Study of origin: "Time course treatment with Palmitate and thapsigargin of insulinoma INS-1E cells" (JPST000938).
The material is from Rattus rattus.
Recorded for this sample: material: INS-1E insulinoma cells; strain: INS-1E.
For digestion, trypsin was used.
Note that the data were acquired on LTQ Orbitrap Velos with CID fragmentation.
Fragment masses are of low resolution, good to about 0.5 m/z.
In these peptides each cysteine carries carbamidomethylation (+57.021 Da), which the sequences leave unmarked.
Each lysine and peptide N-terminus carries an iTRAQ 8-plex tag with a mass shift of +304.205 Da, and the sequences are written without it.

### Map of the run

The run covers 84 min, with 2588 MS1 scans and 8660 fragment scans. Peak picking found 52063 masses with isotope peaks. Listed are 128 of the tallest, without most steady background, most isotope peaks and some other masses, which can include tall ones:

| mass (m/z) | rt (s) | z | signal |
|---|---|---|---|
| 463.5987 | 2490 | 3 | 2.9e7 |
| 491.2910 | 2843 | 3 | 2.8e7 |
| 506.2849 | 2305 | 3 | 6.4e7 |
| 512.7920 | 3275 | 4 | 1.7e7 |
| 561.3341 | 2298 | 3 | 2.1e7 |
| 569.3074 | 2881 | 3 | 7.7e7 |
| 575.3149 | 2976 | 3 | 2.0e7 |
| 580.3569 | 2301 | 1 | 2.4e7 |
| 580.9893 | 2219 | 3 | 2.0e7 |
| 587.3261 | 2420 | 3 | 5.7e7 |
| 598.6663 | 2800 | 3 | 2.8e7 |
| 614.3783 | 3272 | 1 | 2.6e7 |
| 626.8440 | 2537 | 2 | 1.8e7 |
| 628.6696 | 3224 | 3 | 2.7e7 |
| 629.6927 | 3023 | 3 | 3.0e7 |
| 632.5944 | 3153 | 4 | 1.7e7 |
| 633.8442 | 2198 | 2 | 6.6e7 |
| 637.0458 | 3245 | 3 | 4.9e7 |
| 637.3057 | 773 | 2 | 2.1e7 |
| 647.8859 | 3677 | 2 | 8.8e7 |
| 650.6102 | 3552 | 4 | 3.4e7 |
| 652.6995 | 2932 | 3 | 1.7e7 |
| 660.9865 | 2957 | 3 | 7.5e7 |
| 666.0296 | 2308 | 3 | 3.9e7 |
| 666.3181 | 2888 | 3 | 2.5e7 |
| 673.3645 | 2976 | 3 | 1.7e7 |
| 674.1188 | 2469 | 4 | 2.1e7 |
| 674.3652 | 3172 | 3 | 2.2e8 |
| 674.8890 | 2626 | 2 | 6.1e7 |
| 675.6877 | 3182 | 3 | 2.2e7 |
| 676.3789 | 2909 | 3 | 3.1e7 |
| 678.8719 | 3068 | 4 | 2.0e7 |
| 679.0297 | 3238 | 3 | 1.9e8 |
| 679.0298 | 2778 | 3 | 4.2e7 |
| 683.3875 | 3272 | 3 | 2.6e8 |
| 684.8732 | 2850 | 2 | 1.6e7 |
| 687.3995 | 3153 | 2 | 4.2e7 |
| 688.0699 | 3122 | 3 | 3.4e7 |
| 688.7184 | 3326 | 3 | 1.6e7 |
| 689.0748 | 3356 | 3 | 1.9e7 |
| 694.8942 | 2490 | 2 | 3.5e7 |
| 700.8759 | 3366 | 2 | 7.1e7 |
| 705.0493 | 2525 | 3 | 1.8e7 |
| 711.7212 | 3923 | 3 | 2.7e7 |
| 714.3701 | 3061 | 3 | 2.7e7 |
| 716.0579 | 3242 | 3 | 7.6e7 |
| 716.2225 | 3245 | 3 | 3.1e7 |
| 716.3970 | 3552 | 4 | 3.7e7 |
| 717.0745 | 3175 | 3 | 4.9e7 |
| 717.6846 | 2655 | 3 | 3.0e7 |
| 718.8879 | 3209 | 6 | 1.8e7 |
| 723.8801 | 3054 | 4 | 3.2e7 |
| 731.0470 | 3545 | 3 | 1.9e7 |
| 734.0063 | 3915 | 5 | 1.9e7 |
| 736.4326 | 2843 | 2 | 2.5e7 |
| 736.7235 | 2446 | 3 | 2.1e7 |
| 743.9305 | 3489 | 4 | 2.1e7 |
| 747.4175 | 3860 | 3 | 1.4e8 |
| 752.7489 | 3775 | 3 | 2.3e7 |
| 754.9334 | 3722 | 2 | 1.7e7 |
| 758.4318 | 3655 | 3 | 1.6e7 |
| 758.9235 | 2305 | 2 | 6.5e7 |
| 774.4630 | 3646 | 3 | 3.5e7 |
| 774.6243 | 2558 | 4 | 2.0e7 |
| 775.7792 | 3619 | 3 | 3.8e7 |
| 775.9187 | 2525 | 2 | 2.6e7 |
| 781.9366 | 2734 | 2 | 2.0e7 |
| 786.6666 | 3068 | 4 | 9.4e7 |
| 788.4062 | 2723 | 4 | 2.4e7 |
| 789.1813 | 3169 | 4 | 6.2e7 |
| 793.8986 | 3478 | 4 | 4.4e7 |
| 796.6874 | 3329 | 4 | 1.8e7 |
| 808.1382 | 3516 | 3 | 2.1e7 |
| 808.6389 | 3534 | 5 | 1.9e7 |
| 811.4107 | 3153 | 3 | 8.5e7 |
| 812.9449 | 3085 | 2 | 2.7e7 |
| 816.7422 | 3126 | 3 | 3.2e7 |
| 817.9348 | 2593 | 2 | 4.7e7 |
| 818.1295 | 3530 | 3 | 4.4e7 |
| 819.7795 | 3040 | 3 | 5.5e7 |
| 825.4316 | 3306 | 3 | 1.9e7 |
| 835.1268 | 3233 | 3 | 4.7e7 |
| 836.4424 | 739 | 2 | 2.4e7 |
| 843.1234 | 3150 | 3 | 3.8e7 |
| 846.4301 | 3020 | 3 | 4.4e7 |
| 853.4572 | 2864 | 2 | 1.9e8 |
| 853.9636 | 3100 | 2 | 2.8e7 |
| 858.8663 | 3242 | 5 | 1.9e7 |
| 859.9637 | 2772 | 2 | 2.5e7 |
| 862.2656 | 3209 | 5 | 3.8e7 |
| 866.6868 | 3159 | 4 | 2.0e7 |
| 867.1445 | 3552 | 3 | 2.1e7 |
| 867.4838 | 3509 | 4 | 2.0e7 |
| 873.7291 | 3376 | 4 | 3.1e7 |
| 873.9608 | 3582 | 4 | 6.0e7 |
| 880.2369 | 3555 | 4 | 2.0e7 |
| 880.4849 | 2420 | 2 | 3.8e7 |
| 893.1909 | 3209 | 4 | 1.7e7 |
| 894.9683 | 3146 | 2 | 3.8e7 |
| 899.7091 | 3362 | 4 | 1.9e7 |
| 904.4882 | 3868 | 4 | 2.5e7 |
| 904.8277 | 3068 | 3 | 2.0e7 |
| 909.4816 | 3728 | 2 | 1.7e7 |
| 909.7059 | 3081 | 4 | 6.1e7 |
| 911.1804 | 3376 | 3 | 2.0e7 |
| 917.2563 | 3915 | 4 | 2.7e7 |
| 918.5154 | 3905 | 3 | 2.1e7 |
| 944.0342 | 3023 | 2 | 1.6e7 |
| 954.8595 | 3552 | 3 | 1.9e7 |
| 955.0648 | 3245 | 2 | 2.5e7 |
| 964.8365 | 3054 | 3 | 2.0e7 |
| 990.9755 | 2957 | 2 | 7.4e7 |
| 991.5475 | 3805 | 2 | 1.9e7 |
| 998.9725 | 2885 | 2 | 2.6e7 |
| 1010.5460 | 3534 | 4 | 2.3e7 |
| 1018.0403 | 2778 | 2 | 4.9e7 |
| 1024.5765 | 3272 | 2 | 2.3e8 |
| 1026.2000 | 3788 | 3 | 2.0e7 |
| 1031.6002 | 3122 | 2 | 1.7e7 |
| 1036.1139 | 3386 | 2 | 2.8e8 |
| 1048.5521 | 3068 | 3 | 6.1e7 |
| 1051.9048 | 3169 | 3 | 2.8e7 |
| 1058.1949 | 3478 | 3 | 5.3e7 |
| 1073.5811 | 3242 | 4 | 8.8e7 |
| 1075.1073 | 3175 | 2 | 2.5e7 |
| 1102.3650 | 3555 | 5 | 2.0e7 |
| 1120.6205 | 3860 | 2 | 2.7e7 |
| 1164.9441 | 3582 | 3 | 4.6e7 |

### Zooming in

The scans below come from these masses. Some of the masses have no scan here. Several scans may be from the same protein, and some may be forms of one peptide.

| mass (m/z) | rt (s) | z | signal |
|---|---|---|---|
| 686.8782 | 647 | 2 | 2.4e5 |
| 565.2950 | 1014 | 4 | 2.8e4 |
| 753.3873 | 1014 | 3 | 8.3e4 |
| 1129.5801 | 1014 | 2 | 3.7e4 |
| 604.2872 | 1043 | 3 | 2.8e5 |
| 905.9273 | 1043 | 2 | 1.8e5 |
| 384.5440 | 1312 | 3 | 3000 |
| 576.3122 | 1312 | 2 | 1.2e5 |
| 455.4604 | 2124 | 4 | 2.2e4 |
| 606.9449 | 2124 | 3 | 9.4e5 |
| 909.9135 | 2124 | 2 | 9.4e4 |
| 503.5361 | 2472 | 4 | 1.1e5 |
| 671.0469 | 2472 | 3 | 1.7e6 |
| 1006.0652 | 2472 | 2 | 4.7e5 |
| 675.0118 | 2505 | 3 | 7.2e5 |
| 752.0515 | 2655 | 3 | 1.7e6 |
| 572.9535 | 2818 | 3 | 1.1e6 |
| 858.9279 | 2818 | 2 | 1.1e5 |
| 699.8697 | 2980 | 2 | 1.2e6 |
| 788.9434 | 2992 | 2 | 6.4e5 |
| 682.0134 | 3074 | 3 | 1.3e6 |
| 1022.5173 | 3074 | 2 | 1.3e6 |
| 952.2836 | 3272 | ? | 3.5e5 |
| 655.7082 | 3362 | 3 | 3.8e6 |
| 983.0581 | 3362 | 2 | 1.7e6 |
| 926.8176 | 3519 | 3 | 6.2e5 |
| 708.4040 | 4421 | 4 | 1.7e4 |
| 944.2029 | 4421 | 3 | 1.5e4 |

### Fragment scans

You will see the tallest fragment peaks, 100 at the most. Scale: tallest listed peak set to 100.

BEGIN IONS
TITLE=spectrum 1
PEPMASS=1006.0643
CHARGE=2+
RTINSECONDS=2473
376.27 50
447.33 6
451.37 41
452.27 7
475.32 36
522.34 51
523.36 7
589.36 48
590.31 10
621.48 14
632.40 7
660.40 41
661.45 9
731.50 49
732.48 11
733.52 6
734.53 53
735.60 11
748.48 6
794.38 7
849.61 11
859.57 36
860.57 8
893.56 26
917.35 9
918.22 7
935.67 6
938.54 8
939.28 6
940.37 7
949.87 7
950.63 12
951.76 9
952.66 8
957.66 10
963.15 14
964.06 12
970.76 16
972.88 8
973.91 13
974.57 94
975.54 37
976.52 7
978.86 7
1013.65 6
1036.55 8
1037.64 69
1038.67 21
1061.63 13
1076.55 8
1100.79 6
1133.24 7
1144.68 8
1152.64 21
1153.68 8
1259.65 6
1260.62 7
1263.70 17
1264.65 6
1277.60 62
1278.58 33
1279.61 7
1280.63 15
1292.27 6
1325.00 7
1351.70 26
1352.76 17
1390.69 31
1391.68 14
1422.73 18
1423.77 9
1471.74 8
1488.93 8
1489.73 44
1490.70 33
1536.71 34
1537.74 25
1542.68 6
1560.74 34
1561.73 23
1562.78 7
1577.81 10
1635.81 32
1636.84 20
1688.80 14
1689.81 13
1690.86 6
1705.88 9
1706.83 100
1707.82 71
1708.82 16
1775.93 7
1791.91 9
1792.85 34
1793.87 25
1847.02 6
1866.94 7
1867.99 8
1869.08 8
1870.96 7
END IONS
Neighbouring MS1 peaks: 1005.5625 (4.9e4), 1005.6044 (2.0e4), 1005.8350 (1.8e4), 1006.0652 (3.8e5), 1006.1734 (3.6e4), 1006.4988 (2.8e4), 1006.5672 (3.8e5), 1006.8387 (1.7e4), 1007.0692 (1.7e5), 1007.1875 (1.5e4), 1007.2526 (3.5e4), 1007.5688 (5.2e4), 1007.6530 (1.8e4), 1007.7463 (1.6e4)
Call: AVNAAQDSTDLVAK
Match probability: 99%
Source protein: T-complex protein 1 subunit alpha (Tcp1, P28480, Rattus norvegicus)
Explained peaks:
451.37	y1
522.34	y2
621.48	y3
734.53	y4
849.61	y5
950.63	y6
1037.64	y7
1152.64	y8
1280.63	y9
1351.70	y10
1422.73	y11
1536.71	y12
1635.81	y13
376.27	b1
475.32	b2
589.36	b3
660.40	b4
731.50	b5
859.57	b6
974.57	b7
1061.63	b8
1277.60	b10
1390.69	b11
1489.73	b12
1560.74	b13
1263.70	y9-NH3
1144.68	b9-H2O
1259.65	b10-H2O
1260.62	b10-NH3
1471.74	b12-H2O
1542.68	b13-H2O
447.33	a2
632.40	a4
452.27	y1 isotope
523.36	y2 isotope
590.31	b3 isotope
661.45	b4 isotope
732.48	b5 isotope
735.60	y4 isotope
860.57	b6 isotope
951.76	y6 isotope
975.54	b7 isotope
1038.67	y7 isotope
1153.68	y8 isotope
1264.65	y9-NH3 isotope
1278.58	b10 isotope
1352.76	y10 isotope
1391.68	b11 isotope
1423.77	y11 isotope
1490.70	b12 isotope
1537.74	y12 isotope
1561.73	b13 isotope
1636.84	y13 isotope

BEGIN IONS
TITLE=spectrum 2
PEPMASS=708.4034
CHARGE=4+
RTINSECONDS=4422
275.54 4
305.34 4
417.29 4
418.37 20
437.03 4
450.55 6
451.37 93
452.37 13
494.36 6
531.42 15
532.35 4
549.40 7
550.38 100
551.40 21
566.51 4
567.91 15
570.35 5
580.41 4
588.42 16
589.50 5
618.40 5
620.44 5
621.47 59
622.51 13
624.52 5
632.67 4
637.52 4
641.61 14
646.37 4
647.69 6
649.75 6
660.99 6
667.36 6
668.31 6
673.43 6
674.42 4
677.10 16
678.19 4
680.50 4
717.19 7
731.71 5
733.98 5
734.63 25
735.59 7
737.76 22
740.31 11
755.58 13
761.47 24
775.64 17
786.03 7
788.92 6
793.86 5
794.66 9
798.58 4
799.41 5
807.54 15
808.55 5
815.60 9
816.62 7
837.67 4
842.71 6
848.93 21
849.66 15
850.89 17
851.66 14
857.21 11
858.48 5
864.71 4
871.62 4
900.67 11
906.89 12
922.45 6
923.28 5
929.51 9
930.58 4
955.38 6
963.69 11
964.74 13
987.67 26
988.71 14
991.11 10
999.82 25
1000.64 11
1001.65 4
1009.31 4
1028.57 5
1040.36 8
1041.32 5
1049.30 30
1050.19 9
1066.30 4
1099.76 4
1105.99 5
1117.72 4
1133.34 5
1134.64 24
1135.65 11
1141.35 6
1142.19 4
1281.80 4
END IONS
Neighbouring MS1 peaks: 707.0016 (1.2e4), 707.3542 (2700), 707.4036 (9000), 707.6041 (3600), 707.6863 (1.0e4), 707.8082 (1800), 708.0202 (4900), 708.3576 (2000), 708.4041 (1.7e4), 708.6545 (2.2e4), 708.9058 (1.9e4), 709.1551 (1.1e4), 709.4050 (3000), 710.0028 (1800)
Call: IIGINGDFFANM(+15.99)VVDAVLAVK
Match probability: 99%
Source protein: T-complex protein 1 subunit alpha (Tcp1, P28480, Rattus norvegicus)
Explained peaks:
451.37	y1
550.38	y2
621.47	y3
734.63	y4
740.31	y11++
775.64	y12++
848.93	y13++
418.37	b1
531.42	b2
588.42	b3
815.60	b5
987.67	b7
1134.64	b8
567.91	b8++
1281.80	b9
677.10	b10++
733.98	b11++
807.54	b12++
857.21	b13++
1049.30	b17++
999.82	b16++ or y16-H2O++
452.37	y1 isotope
532.35	b2 isotope
551.40	y2 isotope
589.50	b3 isotope
622.51	y3 isotope
735.59	y4 isotope
988.71	b7 isotope
1135.65	b8 isotope

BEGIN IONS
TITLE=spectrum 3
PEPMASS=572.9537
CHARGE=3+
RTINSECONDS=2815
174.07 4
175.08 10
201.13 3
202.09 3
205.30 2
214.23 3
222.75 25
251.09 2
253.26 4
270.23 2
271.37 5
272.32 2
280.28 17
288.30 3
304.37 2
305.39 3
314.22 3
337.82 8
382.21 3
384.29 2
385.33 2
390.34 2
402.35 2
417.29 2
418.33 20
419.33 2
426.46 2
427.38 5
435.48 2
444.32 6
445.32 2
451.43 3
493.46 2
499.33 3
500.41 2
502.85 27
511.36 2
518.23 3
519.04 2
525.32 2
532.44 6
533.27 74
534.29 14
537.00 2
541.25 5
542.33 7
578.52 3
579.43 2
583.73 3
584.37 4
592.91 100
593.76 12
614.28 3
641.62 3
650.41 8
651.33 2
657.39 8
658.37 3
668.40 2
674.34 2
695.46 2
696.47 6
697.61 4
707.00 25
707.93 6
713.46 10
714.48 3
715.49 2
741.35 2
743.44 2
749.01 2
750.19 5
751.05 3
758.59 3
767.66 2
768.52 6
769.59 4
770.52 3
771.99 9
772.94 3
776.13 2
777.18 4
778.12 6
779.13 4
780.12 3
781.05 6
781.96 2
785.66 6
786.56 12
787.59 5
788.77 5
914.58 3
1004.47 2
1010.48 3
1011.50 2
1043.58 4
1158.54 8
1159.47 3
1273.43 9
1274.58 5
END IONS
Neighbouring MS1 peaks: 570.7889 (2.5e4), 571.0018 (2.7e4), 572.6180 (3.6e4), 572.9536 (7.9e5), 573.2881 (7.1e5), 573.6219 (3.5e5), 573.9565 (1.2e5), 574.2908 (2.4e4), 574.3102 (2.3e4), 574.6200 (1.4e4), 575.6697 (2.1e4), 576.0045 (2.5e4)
Call: LDYW(+31.99)EDDLRR
Match probability: 90%
Source protein: Neurobeachin (Nbea, A0A8I6AP41, Rattus norvegicus)
Explained peaks:
175.08	y1
444.32	y3
222.75	y3++
280.28	y4++
674.34	y5
337.82	y5++
402.35	y6++
511.36	y7++
592.91	y8++
650.41	y9++
418.33	b1
533.27	b2
696.47	b3
914.58	b4
1043.58	b5
1158.54	b6
1273.43	b7
771.99	b9++
314.22	y2-NH3
542.33	y4-NH3
390.34	a1
668.40	a3
419.33	b1 isotope
445.32	y3 isotope
534.29	b2 isotope
1159.47	b6 isotope
1274.58	b7 isotope

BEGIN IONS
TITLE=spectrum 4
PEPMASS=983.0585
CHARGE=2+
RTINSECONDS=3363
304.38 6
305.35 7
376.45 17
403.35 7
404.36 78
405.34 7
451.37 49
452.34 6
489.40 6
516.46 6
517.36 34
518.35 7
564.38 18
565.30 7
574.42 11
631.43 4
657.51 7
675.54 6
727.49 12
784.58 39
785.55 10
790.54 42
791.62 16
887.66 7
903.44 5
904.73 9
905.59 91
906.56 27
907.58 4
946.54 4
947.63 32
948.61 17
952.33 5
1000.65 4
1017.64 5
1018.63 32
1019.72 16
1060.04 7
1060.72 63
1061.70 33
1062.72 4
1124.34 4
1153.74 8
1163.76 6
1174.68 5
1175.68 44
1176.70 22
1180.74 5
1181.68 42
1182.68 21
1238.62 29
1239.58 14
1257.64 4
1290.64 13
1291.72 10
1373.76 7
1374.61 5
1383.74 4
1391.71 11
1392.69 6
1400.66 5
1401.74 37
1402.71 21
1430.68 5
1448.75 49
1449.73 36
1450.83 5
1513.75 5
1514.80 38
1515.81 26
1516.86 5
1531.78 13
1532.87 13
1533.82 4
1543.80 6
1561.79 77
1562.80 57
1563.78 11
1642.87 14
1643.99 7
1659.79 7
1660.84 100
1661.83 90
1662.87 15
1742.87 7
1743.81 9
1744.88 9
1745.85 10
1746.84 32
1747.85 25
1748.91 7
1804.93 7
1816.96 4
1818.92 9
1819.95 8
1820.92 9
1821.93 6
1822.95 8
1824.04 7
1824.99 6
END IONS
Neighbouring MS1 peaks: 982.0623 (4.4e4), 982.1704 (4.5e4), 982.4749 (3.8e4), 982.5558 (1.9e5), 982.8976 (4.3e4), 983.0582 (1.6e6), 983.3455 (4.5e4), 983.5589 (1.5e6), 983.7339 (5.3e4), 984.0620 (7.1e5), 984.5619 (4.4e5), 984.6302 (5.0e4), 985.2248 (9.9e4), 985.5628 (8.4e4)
Call: VLGTDDLYGYLK
Match probability: 99%
Source protein: Casein kinase II subunit alpha (Csnk2a2, F7FH41, Rattus norvegicus)
Explained peaks:
451.37	y1
564.38	y2
727.49	y3
784.58	y4
947.63	y5
1060.72	y6
1175.68	y7
1290.64	y8
1391.71	y9
1448.75	y10
1561.79	y11
404.36	b1
517.36	b2
574.42	b3
675.54	b4
790.54	b5
905.59	b6
1018.63	b7
1181.68	b8
1238.62	b9
1401.74	b10
1514.80	b11
1543.80	y11-H2O
657.51	b4-H2O
887.66	b6-H2O
1000.65	b7-H2O
1163.76	b8-H2O
1383.74	b10-H2O
376.45	a1
489.40	a2
1153.74	a8
405.34	b1 isotope
452.34	y1 isotope
518.35	b2 isotope
565.30	y2 isotope
785.55	y4 isotope
791.62	b5 isotope
906.56	b6 isotope
948.61	y5 isotope
1019.72	b7 isotope
1061.70	y6 isotope
1176.70	y7 isotope
1182.68	b8 isotope
1239.58	b9 isotope
1291.72	y8 isotope
1392.69	y9 isotope
1402.71	b10 isotope
1449.73	y10 isotope
1515.81	b11 isotope
1562.80	y11 isotope

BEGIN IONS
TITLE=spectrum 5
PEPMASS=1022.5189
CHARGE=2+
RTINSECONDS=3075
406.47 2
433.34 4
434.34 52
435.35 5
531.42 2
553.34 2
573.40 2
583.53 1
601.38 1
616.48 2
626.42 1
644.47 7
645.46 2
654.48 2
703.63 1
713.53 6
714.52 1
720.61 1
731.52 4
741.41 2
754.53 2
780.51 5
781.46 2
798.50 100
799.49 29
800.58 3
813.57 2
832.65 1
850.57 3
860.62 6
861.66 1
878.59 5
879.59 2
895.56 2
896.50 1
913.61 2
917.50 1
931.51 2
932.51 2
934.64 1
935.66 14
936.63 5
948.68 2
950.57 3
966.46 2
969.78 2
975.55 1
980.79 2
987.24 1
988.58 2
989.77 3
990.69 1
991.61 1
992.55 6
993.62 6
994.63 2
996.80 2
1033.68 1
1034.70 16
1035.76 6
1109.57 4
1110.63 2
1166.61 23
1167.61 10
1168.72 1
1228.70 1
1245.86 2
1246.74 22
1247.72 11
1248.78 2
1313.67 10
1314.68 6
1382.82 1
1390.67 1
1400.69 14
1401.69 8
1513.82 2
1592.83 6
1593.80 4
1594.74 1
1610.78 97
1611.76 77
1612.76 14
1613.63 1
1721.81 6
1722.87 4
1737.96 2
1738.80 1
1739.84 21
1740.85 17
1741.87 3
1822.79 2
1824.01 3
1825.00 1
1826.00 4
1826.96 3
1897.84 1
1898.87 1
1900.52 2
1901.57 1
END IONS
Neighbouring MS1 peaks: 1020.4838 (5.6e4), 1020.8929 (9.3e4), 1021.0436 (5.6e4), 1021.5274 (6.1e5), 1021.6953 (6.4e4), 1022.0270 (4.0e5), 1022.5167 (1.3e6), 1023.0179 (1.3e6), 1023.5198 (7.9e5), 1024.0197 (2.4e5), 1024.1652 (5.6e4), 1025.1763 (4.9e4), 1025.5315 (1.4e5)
Call: EPLSFGVPDGSTGFSSR
Match probability: 99%
Source protein: Receptor-binding cancer antigen expressed on SiSo cells (Ebag9, Q5PQP2, Rattus norvegicus)
Explained peaks:
553.34	y5
654.48	y6
741.41	y7
798.50	y8
913.61	y9
1109.57	y11
1166.61	y12
1313.67	y13
1400.69	y14
1610.78	y16
434.34	b1
644.47	b3
731.52	b4
878.59	b5
935.66	b6
1034.70	b7
1246.74	b9
780.51	y8-H2O
895.56	y9-H2O
992.55	y10-H2O
1592.83	y16-H2O
713.53	b4-H2O
860.62	b5-H2O
616.48	a3
850.57	a5
435.35	b1 isotope
645.46	b3 isotope
714.52	b4-H2O isotope
799.49	y8 isotope
861.66	b5-H2O isotope
879.59	b5 isotope
936.63	b6 isotope
1035.76	b7 isotope
1110.63	y11 isotope
1167.61	y12 isotope
1247.72	b9 isotope
1314.68	y13 isotope
1401.69	y14 isotope
1611.76	y16 isotope

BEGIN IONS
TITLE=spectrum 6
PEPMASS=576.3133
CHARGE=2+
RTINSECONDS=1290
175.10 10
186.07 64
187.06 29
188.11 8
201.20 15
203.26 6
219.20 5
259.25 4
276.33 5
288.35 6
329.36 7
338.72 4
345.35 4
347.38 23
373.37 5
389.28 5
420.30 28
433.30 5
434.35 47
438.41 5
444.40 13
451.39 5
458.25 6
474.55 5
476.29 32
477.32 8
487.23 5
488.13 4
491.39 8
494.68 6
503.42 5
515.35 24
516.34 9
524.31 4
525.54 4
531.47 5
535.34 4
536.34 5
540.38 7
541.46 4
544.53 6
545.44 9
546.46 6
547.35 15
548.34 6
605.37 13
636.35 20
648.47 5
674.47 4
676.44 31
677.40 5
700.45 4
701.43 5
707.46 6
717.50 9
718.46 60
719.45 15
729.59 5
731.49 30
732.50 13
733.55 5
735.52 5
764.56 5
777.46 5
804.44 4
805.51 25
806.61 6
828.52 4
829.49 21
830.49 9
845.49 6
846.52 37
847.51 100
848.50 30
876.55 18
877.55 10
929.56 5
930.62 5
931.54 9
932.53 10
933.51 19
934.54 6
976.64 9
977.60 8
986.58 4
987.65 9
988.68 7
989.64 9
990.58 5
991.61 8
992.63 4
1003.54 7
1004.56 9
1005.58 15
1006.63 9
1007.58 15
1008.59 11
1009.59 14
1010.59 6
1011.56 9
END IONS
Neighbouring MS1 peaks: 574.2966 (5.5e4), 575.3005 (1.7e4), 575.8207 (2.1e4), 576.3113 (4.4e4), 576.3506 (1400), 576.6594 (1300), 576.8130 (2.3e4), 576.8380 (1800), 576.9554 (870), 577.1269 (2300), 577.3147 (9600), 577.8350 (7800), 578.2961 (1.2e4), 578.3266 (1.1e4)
Call: ELEEATR
Match probability: 99%
Source protein: WW and C2 domain containing 1 (Wwc1, A0ABK0L144, Rattus norvegicus)
Explained peaks:
175.10	y1
276.33	y2
347.38	y3
476.29	y4
605.37	y5
718.46	y6
434.35	b1
547.35	b2
676.44	b3
805.51	b4
876.55	b5
977.60	b6
259.25	y2-NH3
329.36	y3-H2O
458.25	y4-H2O
700.45	y6-H2O
701.43	y6-NH3
648.47	a3
777.46	a4
477.32	y4 isotope
548.34	b2 isotope
677.40	b3 isotope
719.45	y6 isotope
806.61	b4 isotope
877.55	b5 isotope

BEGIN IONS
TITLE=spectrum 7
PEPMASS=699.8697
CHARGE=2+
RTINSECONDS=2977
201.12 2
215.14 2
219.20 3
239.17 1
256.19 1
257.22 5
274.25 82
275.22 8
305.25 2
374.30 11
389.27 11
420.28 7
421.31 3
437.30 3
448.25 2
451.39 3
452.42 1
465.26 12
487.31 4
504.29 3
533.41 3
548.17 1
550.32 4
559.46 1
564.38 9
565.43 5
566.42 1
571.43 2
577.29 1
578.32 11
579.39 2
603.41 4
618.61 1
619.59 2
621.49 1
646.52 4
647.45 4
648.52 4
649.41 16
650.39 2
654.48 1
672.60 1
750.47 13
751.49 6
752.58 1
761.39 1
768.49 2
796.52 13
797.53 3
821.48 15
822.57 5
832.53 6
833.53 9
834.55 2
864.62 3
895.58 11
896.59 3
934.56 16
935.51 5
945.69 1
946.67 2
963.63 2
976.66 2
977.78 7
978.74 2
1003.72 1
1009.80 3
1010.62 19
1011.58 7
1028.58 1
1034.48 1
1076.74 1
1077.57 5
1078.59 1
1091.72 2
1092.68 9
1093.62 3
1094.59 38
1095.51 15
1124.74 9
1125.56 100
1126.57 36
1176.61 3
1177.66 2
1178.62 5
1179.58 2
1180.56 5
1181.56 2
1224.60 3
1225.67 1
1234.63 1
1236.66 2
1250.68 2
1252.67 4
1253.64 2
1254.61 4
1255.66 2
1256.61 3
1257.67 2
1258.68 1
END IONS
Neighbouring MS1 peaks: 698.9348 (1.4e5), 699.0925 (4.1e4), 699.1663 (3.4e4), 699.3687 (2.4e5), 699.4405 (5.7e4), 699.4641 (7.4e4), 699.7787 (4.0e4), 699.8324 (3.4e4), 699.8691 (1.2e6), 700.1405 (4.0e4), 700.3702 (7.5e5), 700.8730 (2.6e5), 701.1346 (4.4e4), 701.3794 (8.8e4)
Call: CLAFVDDVR
Match probability: 99%
Source protein: KAT8 regulatory NSL complex subunit 2 (Kansl2, Q6AY70, Rattus norvegicus)
Explained peaks:
274.25	y2
389.27	y3
504.29	y4
603.41	y5
750.47	y6
821.48	y7
934.56	y8
465.26	b1
578.32	b2
649.41	b3
796.52	b4
895.58	b5
1010.62	b6
1125.56	b7
1224.60	b8
257.22	y2-NH3
487.31	y4-NH3
437.30	a1
550.32	a2
768.49	a4
579.39	b2 isotope
650.39	b3 isotope
751.49	y6 isotope
797.53	b4 isotope
822.57	y7 isotope
896.59	b5 isotope
935.51	y8 isotope
1011.58	b6 isotope
1126.57	b7 isotope
1225.67	b8 isotope

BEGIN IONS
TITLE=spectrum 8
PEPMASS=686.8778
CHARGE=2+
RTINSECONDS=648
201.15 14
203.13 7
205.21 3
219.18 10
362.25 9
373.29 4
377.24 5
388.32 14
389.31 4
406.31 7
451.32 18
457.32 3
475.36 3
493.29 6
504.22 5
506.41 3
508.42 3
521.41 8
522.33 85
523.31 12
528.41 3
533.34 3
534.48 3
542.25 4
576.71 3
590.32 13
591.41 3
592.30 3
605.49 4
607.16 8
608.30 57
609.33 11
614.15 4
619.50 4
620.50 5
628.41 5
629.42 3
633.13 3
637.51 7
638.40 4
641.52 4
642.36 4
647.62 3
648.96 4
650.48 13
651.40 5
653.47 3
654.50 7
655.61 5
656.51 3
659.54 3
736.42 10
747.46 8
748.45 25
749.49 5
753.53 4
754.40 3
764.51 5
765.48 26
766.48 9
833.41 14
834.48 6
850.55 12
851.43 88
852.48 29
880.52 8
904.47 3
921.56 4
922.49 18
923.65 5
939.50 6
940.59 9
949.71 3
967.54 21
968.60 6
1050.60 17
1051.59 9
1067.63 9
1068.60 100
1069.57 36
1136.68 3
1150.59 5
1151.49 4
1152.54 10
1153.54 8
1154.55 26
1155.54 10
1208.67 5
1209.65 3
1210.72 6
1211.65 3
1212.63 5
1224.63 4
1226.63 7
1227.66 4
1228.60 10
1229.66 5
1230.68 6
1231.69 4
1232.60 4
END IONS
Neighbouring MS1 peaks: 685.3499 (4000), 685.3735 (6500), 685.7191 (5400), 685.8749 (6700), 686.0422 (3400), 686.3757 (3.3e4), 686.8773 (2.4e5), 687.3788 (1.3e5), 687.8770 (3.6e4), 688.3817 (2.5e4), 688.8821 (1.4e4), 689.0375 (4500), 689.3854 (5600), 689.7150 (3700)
Call: TSDQDAK
Match probability: 99%
Source protein: La ribonucleoprotein 4B (Larp4b, A0A0G2K4I2, Rattus norvegicus)
Explained peaks:
451.32	y1
522.33	y2
637.51	y3
765.48	y4
880.52	y5
967.54	y6
406.31	b1
493.29	b2
608.30	b3
736.42	b4
851.43	b5
922.49	b6
747.46	y4-H2O
748.45	y4-NH3
590.32	b3-H2O
833.41	b5-H2O
904.47	b6-H2O
523.31	y2 isotope
591.41	b3-H2O isotope
609.33	b3 isotope
749.49	y4-NH3 isotope
766.48	y4 isotope
852.48	b5 isotope
923.65	b6 isotope
968.60	y6 isotope

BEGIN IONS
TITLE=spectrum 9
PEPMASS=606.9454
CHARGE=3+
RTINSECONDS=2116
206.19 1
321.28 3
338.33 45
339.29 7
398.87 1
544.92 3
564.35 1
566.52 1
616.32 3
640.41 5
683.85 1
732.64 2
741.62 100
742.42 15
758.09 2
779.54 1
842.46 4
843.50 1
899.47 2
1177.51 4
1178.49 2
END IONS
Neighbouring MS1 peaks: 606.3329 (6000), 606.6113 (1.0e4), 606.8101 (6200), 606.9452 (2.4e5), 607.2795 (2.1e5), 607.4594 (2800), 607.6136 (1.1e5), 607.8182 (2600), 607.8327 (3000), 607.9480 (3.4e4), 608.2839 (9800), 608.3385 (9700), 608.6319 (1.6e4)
Call: GYDRYEDYDYR
Match probability: 99%
Source protein: Transformer 2 alpha (Tra2a, A0A8J8Y9E0, Rattus norvegicus)
Explained peaks:
338.33	y2
616.32	y4
640.41	b3
544.92	b6++
741.62	b9++
321.28	y2-NH3
842.46	y6-H2O
843.50	y6-H2O isotope

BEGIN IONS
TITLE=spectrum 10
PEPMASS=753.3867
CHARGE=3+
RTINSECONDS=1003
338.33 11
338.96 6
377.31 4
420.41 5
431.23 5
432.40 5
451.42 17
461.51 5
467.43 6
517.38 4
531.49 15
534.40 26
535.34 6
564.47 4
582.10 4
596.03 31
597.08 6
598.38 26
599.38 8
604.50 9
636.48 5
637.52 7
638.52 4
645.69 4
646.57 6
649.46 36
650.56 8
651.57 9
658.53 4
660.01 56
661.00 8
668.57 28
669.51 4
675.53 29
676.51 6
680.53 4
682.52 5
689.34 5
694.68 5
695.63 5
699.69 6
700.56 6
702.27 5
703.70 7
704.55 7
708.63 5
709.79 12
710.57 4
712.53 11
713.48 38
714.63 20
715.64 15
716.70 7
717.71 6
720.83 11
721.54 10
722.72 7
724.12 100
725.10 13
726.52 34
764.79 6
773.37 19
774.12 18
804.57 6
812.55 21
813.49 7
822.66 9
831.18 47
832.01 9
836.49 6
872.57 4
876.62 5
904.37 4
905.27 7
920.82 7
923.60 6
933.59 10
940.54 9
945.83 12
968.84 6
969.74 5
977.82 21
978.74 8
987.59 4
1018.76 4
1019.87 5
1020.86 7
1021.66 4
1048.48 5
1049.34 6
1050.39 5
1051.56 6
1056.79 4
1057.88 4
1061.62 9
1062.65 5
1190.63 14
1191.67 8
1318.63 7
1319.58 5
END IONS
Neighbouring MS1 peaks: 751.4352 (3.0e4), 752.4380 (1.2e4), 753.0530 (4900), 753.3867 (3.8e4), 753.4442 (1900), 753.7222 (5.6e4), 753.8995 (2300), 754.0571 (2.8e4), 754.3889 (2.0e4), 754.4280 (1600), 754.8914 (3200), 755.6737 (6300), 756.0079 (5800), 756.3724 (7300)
Call: RVDEEQEQQVDM(+15.99)K
Match probability: 99%
Source protein: Alpha-mannosidase (Man2a2, A0A0G2JWG1, Rattus norvegicus)
Explained peaks:
451.42	y1
598.38	y2
713.48	y3
812.55	y4
940.54	y5
461.51	b1
675.53	b3
338.33	b3++
804.57	b4
933.59	b5
1061.62	b6
531.49	b6++
1190.63	b7
596.03	b7++
660.01	b8++
724.12	b9++
773.37	b10++
831.18	b11++
923.60	y5-NH3
676.51	b3 isotope
714.63	y3 isotope
813.49	y4 isotope
1062.65	b6 isotope
1191.67	b7 isotope

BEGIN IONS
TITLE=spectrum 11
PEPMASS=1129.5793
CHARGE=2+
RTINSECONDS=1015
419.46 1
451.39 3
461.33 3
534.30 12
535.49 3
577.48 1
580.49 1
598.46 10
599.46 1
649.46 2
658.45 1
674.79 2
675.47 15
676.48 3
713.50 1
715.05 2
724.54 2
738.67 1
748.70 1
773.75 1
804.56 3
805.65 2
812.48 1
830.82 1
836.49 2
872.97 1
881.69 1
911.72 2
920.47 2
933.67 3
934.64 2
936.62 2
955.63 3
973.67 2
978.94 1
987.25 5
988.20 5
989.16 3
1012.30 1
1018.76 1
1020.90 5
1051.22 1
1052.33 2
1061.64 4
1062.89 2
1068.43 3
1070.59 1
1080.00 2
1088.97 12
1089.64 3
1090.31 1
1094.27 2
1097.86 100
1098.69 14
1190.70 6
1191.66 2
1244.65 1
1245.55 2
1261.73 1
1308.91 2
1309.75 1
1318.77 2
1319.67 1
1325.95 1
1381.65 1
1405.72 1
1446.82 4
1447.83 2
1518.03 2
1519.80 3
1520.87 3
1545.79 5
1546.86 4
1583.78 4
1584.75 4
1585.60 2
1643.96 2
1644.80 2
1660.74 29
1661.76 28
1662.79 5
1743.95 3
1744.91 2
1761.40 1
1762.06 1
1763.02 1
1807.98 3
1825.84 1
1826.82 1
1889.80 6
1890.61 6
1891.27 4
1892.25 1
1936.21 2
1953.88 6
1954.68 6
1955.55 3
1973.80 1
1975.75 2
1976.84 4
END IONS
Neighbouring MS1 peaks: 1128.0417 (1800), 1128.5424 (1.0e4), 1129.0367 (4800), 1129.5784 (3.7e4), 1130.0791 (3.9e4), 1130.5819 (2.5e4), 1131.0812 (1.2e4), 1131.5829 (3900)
The same neutral mass as scan 10, in a different charge state and at about the same time. The peaks in common include that scan's b1, b3, b4, b5, b6, b7, y1 and y2.
Call: RVDEEQEQQVDM(+15.99)K
Match probability: 99%
Source protein: Alpha-mannosidase (Man2a2, A0A0G2JWG1, Rattus norvegicus)
Explained peaks:
451.39	y1
598.46	y2
1583.78	y10
461.33	b1
675.47	b3
804.56	b4
933.67	b5
1061.64	b6
1190.70	b7
1318.77	b8
1446.82	b9
1545.79	b10
1660.74	b11
1807.98	b12
599.46	y2 isotope
676.48	b3 isotope
1191.66	b7 isotope
1319.67	b8 isotope
1447.83	b9 isotope
1546.86	b10 isotope
1584.75	y10 isotope
1661.76	b11 isotope

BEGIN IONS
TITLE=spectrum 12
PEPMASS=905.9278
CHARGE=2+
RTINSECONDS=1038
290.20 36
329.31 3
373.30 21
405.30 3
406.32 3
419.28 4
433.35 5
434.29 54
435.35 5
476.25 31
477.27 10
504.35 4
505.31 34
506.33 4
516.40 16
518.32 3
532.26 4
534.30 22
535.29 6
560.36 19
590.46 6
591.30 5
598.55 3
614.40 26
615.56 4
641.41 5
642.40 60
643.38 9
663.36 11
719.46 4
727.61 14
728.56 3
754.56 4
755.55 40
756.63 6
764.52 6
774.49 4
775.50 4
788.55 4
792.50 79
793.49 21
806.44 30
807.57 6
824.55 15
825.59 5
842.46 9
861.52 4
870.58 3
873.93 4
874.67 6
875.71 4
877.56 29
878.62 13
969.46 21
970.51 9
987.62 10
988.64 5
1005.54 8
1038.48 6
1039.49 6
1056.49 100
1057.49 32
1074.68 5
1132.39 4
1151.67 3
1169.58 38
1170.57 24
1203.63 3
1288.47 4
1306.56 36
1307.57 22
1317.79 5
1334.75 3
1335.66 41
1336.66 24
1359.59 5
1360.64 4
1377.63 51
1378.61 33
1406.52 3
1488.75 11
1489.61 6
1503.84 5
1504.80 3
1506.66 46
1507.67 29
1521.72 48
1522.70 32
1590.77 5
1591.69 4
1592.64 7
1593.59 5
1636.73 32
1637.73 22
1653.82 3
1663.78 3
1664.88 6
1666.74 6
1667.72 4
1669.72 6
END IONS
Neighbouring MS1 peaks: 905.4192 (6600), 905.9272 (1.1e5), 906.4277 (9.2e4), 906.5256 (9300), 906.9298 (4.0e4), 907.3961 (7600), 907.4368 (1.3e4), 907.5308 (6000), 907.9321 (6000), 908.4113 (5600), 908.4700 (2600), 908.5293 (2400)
Call: EAHISYSQDADDR
Match probability: 99%
Source protein: Alkyldihydroxyacetonephosphate synthase, peroxisomal (Agps, Q9EQR2, Rattus norvegicus)
Explained peaks:
290.20	y2
405.30	y3
476.25	y4
591.30	y5
719.46	y6
806.44	y7
969.46	y8
1056.49	y9
1169.58	y10
1306.56	y11
1377.63	y12
434.29	b1
505.31	b2
642.40	b3
755.55	b4
842.46	b5
1005.54	b6
1335.66	b9
1521.72	b11
1636.73	b12
1038.48	y9-H2O
1359.59	y12-H2O
824.55	b5-H2O
987.62	b6-H2O
1074.68	b7-H2O
1203.63	b8-NH3
1317.79	b9-H2O
1503.84	b11-H2O
614.40	a3
727.61	a4
435.35	b1 isotope
506.33	b2 isotope
643.38	b3 isotope
756.63	b4 isotope
807.57	y7 isotope
825.59	b5-H2O isotope
970.51	y8 isotope
988.64	b6-H2O isotope
1057.49	y9 isotope
1170.57	y10 isotope
1307.57	y11 isotope
1336.66	b9 isotope
1378.61	y12 isotope
1522.70	b11 isotope
1637.73	b12 isotope

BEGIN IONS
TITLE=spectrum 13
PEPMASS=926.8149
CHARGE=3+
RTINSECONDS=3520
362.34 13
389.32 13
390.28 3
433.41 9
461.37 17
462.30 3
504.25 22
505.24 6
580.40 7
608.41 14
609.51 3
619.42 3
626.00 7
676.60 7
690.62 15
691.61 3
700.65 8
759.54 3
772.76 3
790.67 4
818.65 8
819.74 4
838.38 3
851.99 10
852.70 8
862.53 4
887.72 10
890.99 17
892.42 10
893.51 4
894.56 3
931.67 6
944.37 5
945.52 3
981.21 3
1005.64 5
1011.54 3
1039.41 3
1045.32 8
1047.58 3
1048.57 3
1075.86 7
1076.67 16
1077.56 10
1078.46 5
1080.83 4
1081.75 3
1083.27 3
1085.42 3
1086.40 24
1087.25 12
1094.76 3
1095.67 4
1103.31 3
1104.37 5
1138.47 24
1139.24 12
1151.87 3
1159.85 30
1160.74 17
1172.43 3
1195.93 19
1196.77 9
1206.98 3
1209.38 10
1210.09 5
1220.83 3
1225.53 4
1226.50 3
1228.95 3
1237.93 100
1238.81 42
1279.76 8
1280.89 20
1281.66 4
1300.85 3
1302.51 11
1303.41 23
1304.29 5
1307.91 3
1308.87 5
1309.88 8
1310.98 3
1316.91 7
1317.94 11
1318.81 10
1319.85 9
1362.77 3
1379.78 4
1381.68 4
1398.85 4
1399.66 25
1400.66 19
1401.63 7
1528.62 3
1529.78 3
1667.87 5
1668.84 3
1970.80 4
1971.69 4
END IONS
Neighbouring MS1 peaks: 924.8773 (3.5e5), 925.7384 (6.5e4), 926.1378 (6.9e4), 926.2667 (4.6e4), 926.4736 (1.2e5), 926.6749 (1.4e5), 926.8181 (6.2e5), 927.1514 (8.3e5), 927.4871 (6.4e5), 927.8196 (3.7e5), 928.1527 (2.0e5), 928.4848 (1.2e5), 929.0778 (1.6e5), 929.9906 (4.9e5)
Call: GVFPLLYREPPEAIW(+15.99)ADDVDR
Match probability: 90%
Source protein: Pyruvate kinase PKLR (Pklr, P12928, Rattus norvegicus)
Explained peaks:
389.32	y3
504.25	y4
619.42	y5
892.42	y7
1005.64	y8
1399.66	y12
700.65	y12++
981.21	y16++
1086.40	y18++
1159.85	y19++
1209.38	y20++
362.34	b1
461.37	b2
608.41	b3
818.65	b5
931.67	b6
1094.76	b7
626.00	b8++
1379.78	b9
690.62	b9++
851.99	b12++
887.72	b13++
1045.32	b15++
1080.83	b16++
1138.47	b17++
1195.93	b18++
1381.68	y12-H2O
1667.87	y14-NH3
433.41	a2
580.40	a3
1076.67	b7-H2O or y9
1302.51	y11 or b20++
390.28	y3 isotope
462.30	b2 isotope
505.24	y4 isotope
609.51	b3 isotope
819.74	b5 isotope
893.51	y7 isotope
1400.66	y12 isotope
1668.84	y14-NH3 isotope

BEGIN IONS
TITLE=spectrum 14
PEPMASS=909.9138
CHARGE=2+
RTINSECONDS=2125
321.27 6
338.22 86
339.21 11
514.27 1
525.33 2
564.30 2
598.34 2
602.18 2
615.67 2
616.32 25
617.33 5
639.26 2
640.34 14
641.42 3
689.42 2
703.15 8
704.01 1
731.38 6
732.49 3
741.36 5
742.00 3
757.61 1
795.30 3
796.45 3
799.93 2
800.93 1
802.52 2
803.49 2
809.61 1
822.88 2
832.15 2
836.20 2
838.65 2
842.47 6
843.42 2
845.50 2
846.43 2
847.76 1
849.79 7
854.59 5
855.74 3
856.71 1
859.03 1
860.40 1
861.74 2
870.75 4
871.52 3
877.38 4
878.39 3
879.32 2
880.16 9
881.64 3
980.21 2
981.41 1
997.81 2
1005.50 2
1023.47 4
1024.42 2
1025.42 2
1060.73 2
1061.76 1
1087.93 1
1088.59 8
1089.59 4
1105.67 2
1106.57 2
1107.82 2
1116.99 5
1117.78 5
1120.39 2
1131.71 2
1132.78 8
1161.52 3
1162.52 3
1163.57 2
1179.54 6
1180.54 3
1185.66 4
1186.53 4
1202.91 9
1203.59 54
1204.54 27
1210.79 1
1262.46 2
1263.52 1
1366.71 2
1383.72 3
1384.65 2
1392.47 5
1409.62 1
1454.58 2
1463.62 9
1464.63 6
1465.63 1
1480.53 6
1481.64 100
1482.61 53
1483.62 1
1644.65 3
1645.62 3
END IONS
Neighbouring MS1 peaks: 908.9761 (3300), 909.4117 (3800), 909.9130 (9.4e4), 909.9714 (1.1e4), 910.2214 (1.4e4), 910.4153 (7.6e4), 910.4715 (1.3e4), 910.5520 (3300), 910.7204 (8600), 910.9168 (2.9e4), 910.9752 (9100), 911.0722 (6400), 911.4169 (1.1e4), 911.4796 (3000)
The same neutral mass as scan 9, in a different charge state and at about the same time. Shared peaks include that scan's b3, y2 and y4.
Call: GYDRYEDYDYR
Match probability: 99%
Source protein: Transformer 2 alpha (Tra2a, A0A8J8Y9E0, Rattus norvegicus)
Explained peaks:
338.22	y2
616.32	y4
731.38	y5
1023.47	y7
1179.54	y8
525.33	b2
640.34	b3
796.45	b4
1088.59	b6
1203.59	b7
1366.71	b8
1481.64	b9
1644.65	b10
321.27	y2-NH3
1161.52	y8-H2O
1185.66	b7-H2O
1463.62	b9-H2O
617.33	y4 isotope
641.42	b3 isotope
732.49	y5 isotope
1024.42	y7 isotope
1089.59	b6 isotope
1180.54	y8 isotope
1204.54	b7 isotope
1482.61	b9 isotope
1645.62	b10 isotope

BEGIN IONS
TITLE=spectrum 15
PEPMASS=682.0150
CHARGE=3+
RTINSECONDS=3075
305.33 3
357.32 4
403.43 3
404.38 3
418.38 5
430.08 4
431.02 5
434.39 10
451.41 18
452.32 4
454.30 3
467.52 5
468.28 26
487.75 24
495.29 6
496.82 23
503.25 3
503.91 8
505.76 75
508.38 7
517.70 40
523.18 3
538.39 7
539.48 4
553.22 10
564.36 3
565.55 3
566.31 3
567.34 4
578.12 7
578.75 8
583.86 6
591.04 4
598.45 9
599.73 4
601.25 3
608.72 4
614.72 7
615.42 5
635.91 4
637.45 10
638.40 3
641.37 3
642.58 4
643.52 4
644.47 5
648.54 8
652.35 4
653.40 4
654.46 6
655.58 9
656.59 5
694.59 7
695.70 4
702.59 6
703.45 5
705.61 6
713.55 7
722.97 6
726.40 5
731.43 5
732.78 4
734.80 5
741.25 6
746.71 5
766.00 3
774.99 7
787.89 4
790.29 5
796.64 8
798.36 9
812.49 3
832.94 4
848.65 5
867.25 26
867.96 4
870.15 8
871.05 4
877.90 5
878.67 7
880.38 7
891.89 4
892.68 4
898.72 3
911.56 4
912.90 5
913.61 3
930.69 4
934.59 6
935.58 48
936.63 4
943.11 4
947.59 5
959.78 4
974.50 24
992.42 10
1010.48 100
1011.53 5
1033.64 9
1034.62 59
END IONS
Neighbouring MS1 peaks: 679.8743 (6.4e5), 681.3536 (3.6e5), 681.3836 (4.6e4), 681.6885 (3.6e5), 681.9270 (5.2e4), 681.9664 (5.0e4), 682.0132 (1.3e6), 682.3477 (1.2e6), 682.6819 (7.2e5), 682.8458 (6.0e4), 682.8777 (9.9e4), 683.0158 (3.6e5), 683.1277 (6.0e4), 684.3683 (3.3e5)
The same neutral mass as scan 5, in a different charge state and at about the same time. Shared peaks include that scan's b1, b3, b4, b7, y5 and y8.
Call: EPLSFGVPDGSTGFSSR
Match probability: 99%
Source protein: Receptor-binding cancer antigen expressed on SiSo cells (Ebag9, Q5PQP2, Rattus norvegicus)
Explained peaks:
553.22	y5
798.36	y8
1010.48	y10
505.76	y10++
434.39	b1
644.47	b3
731.43	b4
468.28	b6++
1034.62	b7
496.82	y10-H2O++
648.54	y13-H2O++
935.58	b6 or b16++
1011.53	y10 isotope

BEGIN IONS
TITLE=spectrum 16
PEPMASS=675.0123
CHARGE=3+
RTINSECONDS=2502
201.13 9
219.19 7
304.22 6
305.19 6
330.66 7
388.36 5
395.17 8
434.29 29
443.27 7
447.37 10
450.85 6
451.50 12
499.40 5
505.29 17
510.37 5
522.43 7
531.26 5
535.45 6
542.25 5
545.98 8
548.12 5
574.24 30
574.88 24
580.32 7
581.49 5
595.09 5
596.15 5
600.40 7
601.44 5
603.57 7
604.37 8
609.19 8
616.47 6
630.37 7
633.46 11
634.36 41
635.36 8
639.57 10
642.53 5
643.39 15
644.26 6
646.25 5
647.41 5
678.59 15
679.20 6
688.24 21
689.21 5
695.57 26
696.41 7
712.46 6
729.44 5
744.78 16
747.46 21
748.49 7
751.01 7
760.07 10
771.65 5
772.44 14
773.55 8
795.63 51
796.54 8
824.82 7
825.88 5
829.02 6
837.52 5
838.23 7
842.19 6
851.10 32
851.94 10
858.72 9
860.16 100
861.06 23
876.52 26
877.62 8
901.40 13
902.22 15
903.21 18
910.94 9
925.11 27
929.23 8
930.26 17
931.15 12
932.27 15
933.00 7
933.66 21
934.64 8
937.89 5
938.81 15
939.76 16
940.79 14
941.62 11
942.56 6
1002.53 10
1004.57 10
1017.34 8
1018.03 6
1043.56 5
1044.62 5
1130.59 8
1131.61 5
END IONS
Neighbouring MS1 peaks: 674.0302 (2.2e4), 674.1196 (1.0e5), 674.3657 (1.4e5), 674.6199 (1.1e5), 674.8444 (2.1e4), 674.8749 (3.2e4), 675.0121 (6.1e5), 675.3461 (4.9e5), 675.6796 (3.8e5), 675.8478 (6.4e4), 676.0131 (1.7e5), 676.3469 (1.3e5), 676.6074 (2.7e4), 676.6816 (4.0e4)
Call: EAELEGATEETVRER
Match probability: 99%
Source protein: Methylthioribose-1-phosphate isomerase (Mri1, Q5HZE4, Rattus norvegicus)
Explained peaks:
304.22	y2
510.37	y8++
545.98	y9++
574.24	y10++
695.57	y12++
760.07	y13++
795.63	y14++
434.29	b1
505.29	b2
634.36	b3
747.46	b4
876.52	b5
933.66	b6
1004.57	b7
860.16	b13++
925.11	b14++
443.27	y3-NH3
643.39	y5-NH3
772.44	y6-NH3
1002.53	y8-NH3
729.44	b4-H2O
635.36	b3 isotope
644.26	y5-NH3 isotope
748.49	b4 isotope
877.62	b5 isotope
934.64	b6 isotope

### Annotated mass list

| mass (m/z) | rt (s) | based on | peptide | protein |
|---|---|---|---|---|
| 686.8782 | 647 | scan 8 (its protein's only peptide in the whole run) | TSDQDAK | Larp4b (rests on one peptide) |
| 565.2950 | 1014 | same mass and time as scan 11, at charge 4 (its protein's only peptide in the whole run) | RVDEEQEQQVDM(+15.99)K | Man2a2 (rests on one peptide) |
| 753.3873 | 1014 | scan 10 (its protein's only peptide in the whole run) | RVDEEQEQQVDM(+15.99)K | Man2a2 (rests on one peptide) |
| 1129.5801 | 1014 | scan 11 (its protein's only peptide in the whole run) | RVDEEQEQQVDM(+15.99)K | Man2a2 (rests on one peptide) |
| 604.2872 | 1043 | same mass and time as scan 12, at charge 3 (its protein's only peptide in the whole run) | EAHISYSQDADDR | Agps (rests on one peptide) |
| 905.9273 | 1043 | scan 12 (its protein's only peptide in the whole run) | EAHISYSQDADDR | Agps (rests on one peptide) |
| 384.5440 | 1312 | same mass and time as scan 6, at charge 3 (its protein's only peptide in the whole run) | ELEEATR | Wwc1 (rests on one peptide) |
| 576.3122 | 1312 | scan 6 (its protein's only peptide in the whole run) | ELEEATR | Wwc1 (rests on one peptide) |
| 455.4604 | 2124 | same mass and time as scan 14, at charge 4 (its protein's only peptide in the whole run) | GYDRYEDYDYR | Tra2a (rests on one peptide) |
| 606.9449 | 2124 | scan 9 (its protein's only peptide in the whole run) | GYDRYEDYDYR | Tra2a (rests on one peptide) |
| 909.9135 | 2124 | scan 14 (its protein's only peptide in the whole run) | GYDRYEDYDYR | Tra2a (rests on one peptide) |
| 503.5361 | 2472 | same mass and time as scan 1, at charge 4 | AVNAAQDSTDLVAK | Tcp1 |
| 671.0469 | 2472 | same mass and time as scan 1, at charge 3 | AVNAAQDSTDLVAK | Tcp1 |
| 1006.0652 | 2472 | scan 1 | AVNAAQDSTDLVAK | Tcp1 |
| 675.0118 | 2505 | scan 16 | EAELEGATEETVRER | Mri1 |
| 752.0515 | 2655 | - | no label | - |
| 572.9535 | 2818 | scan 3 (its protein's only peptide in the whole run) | LDYW(+31.99)EDDLRR | Nbea (rests on one peptide) |
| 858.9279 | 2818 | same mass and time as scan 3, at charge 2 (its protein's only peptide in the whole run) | LDYW(+31.99)EDDLRR | Nbea (rests on one peptide) |
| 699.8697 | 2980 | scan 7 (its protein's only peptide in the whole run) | CLAFVDDVR | Kansl2 (rests on one peptide) |
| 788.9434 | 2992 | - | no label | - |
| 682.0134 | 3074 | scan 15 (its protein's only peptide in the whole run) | EPLSFGVPDGSTGFSSR | Ebag9 (rests on one peptide) |
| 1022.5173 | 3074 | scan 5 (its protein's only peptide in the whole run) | EPLSFGVPDGSTGFSSR | Ebag9 (rests on one peptide) |
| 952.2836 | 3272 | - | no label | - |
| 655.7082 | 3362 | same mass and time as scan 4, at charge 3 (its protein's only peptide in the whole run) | VLGTDDLYGYLK | Csnk2a2 (rests on one peptide) |
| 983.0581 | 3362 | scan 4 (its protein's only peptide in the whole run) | VLGTDDLYGYLK | Csnk2a2 (rests on one peptide) |
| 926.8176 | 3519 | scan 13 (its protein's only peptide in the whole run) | GVFPLLYREPPEAIW(+15.99)ADDVDR | Pklr (rests on one peptide) |
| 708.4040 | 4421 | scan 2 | IIGINGDFFANM(+15.99)VVDAVLAVK | Tcp1 |
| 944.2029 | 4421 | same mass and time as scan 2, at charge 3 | IIGINGDFFANM(+15.99)VVDAVLAVK | Tcp1 |

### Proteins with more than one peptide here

- Scans 1 and 2: 2 peptides of T-complex protein 1 subunit alpha (Tcp1, P28480, Rattus norvegicus). These scans cover residues 160-180 and 453-466 of its 556 residues.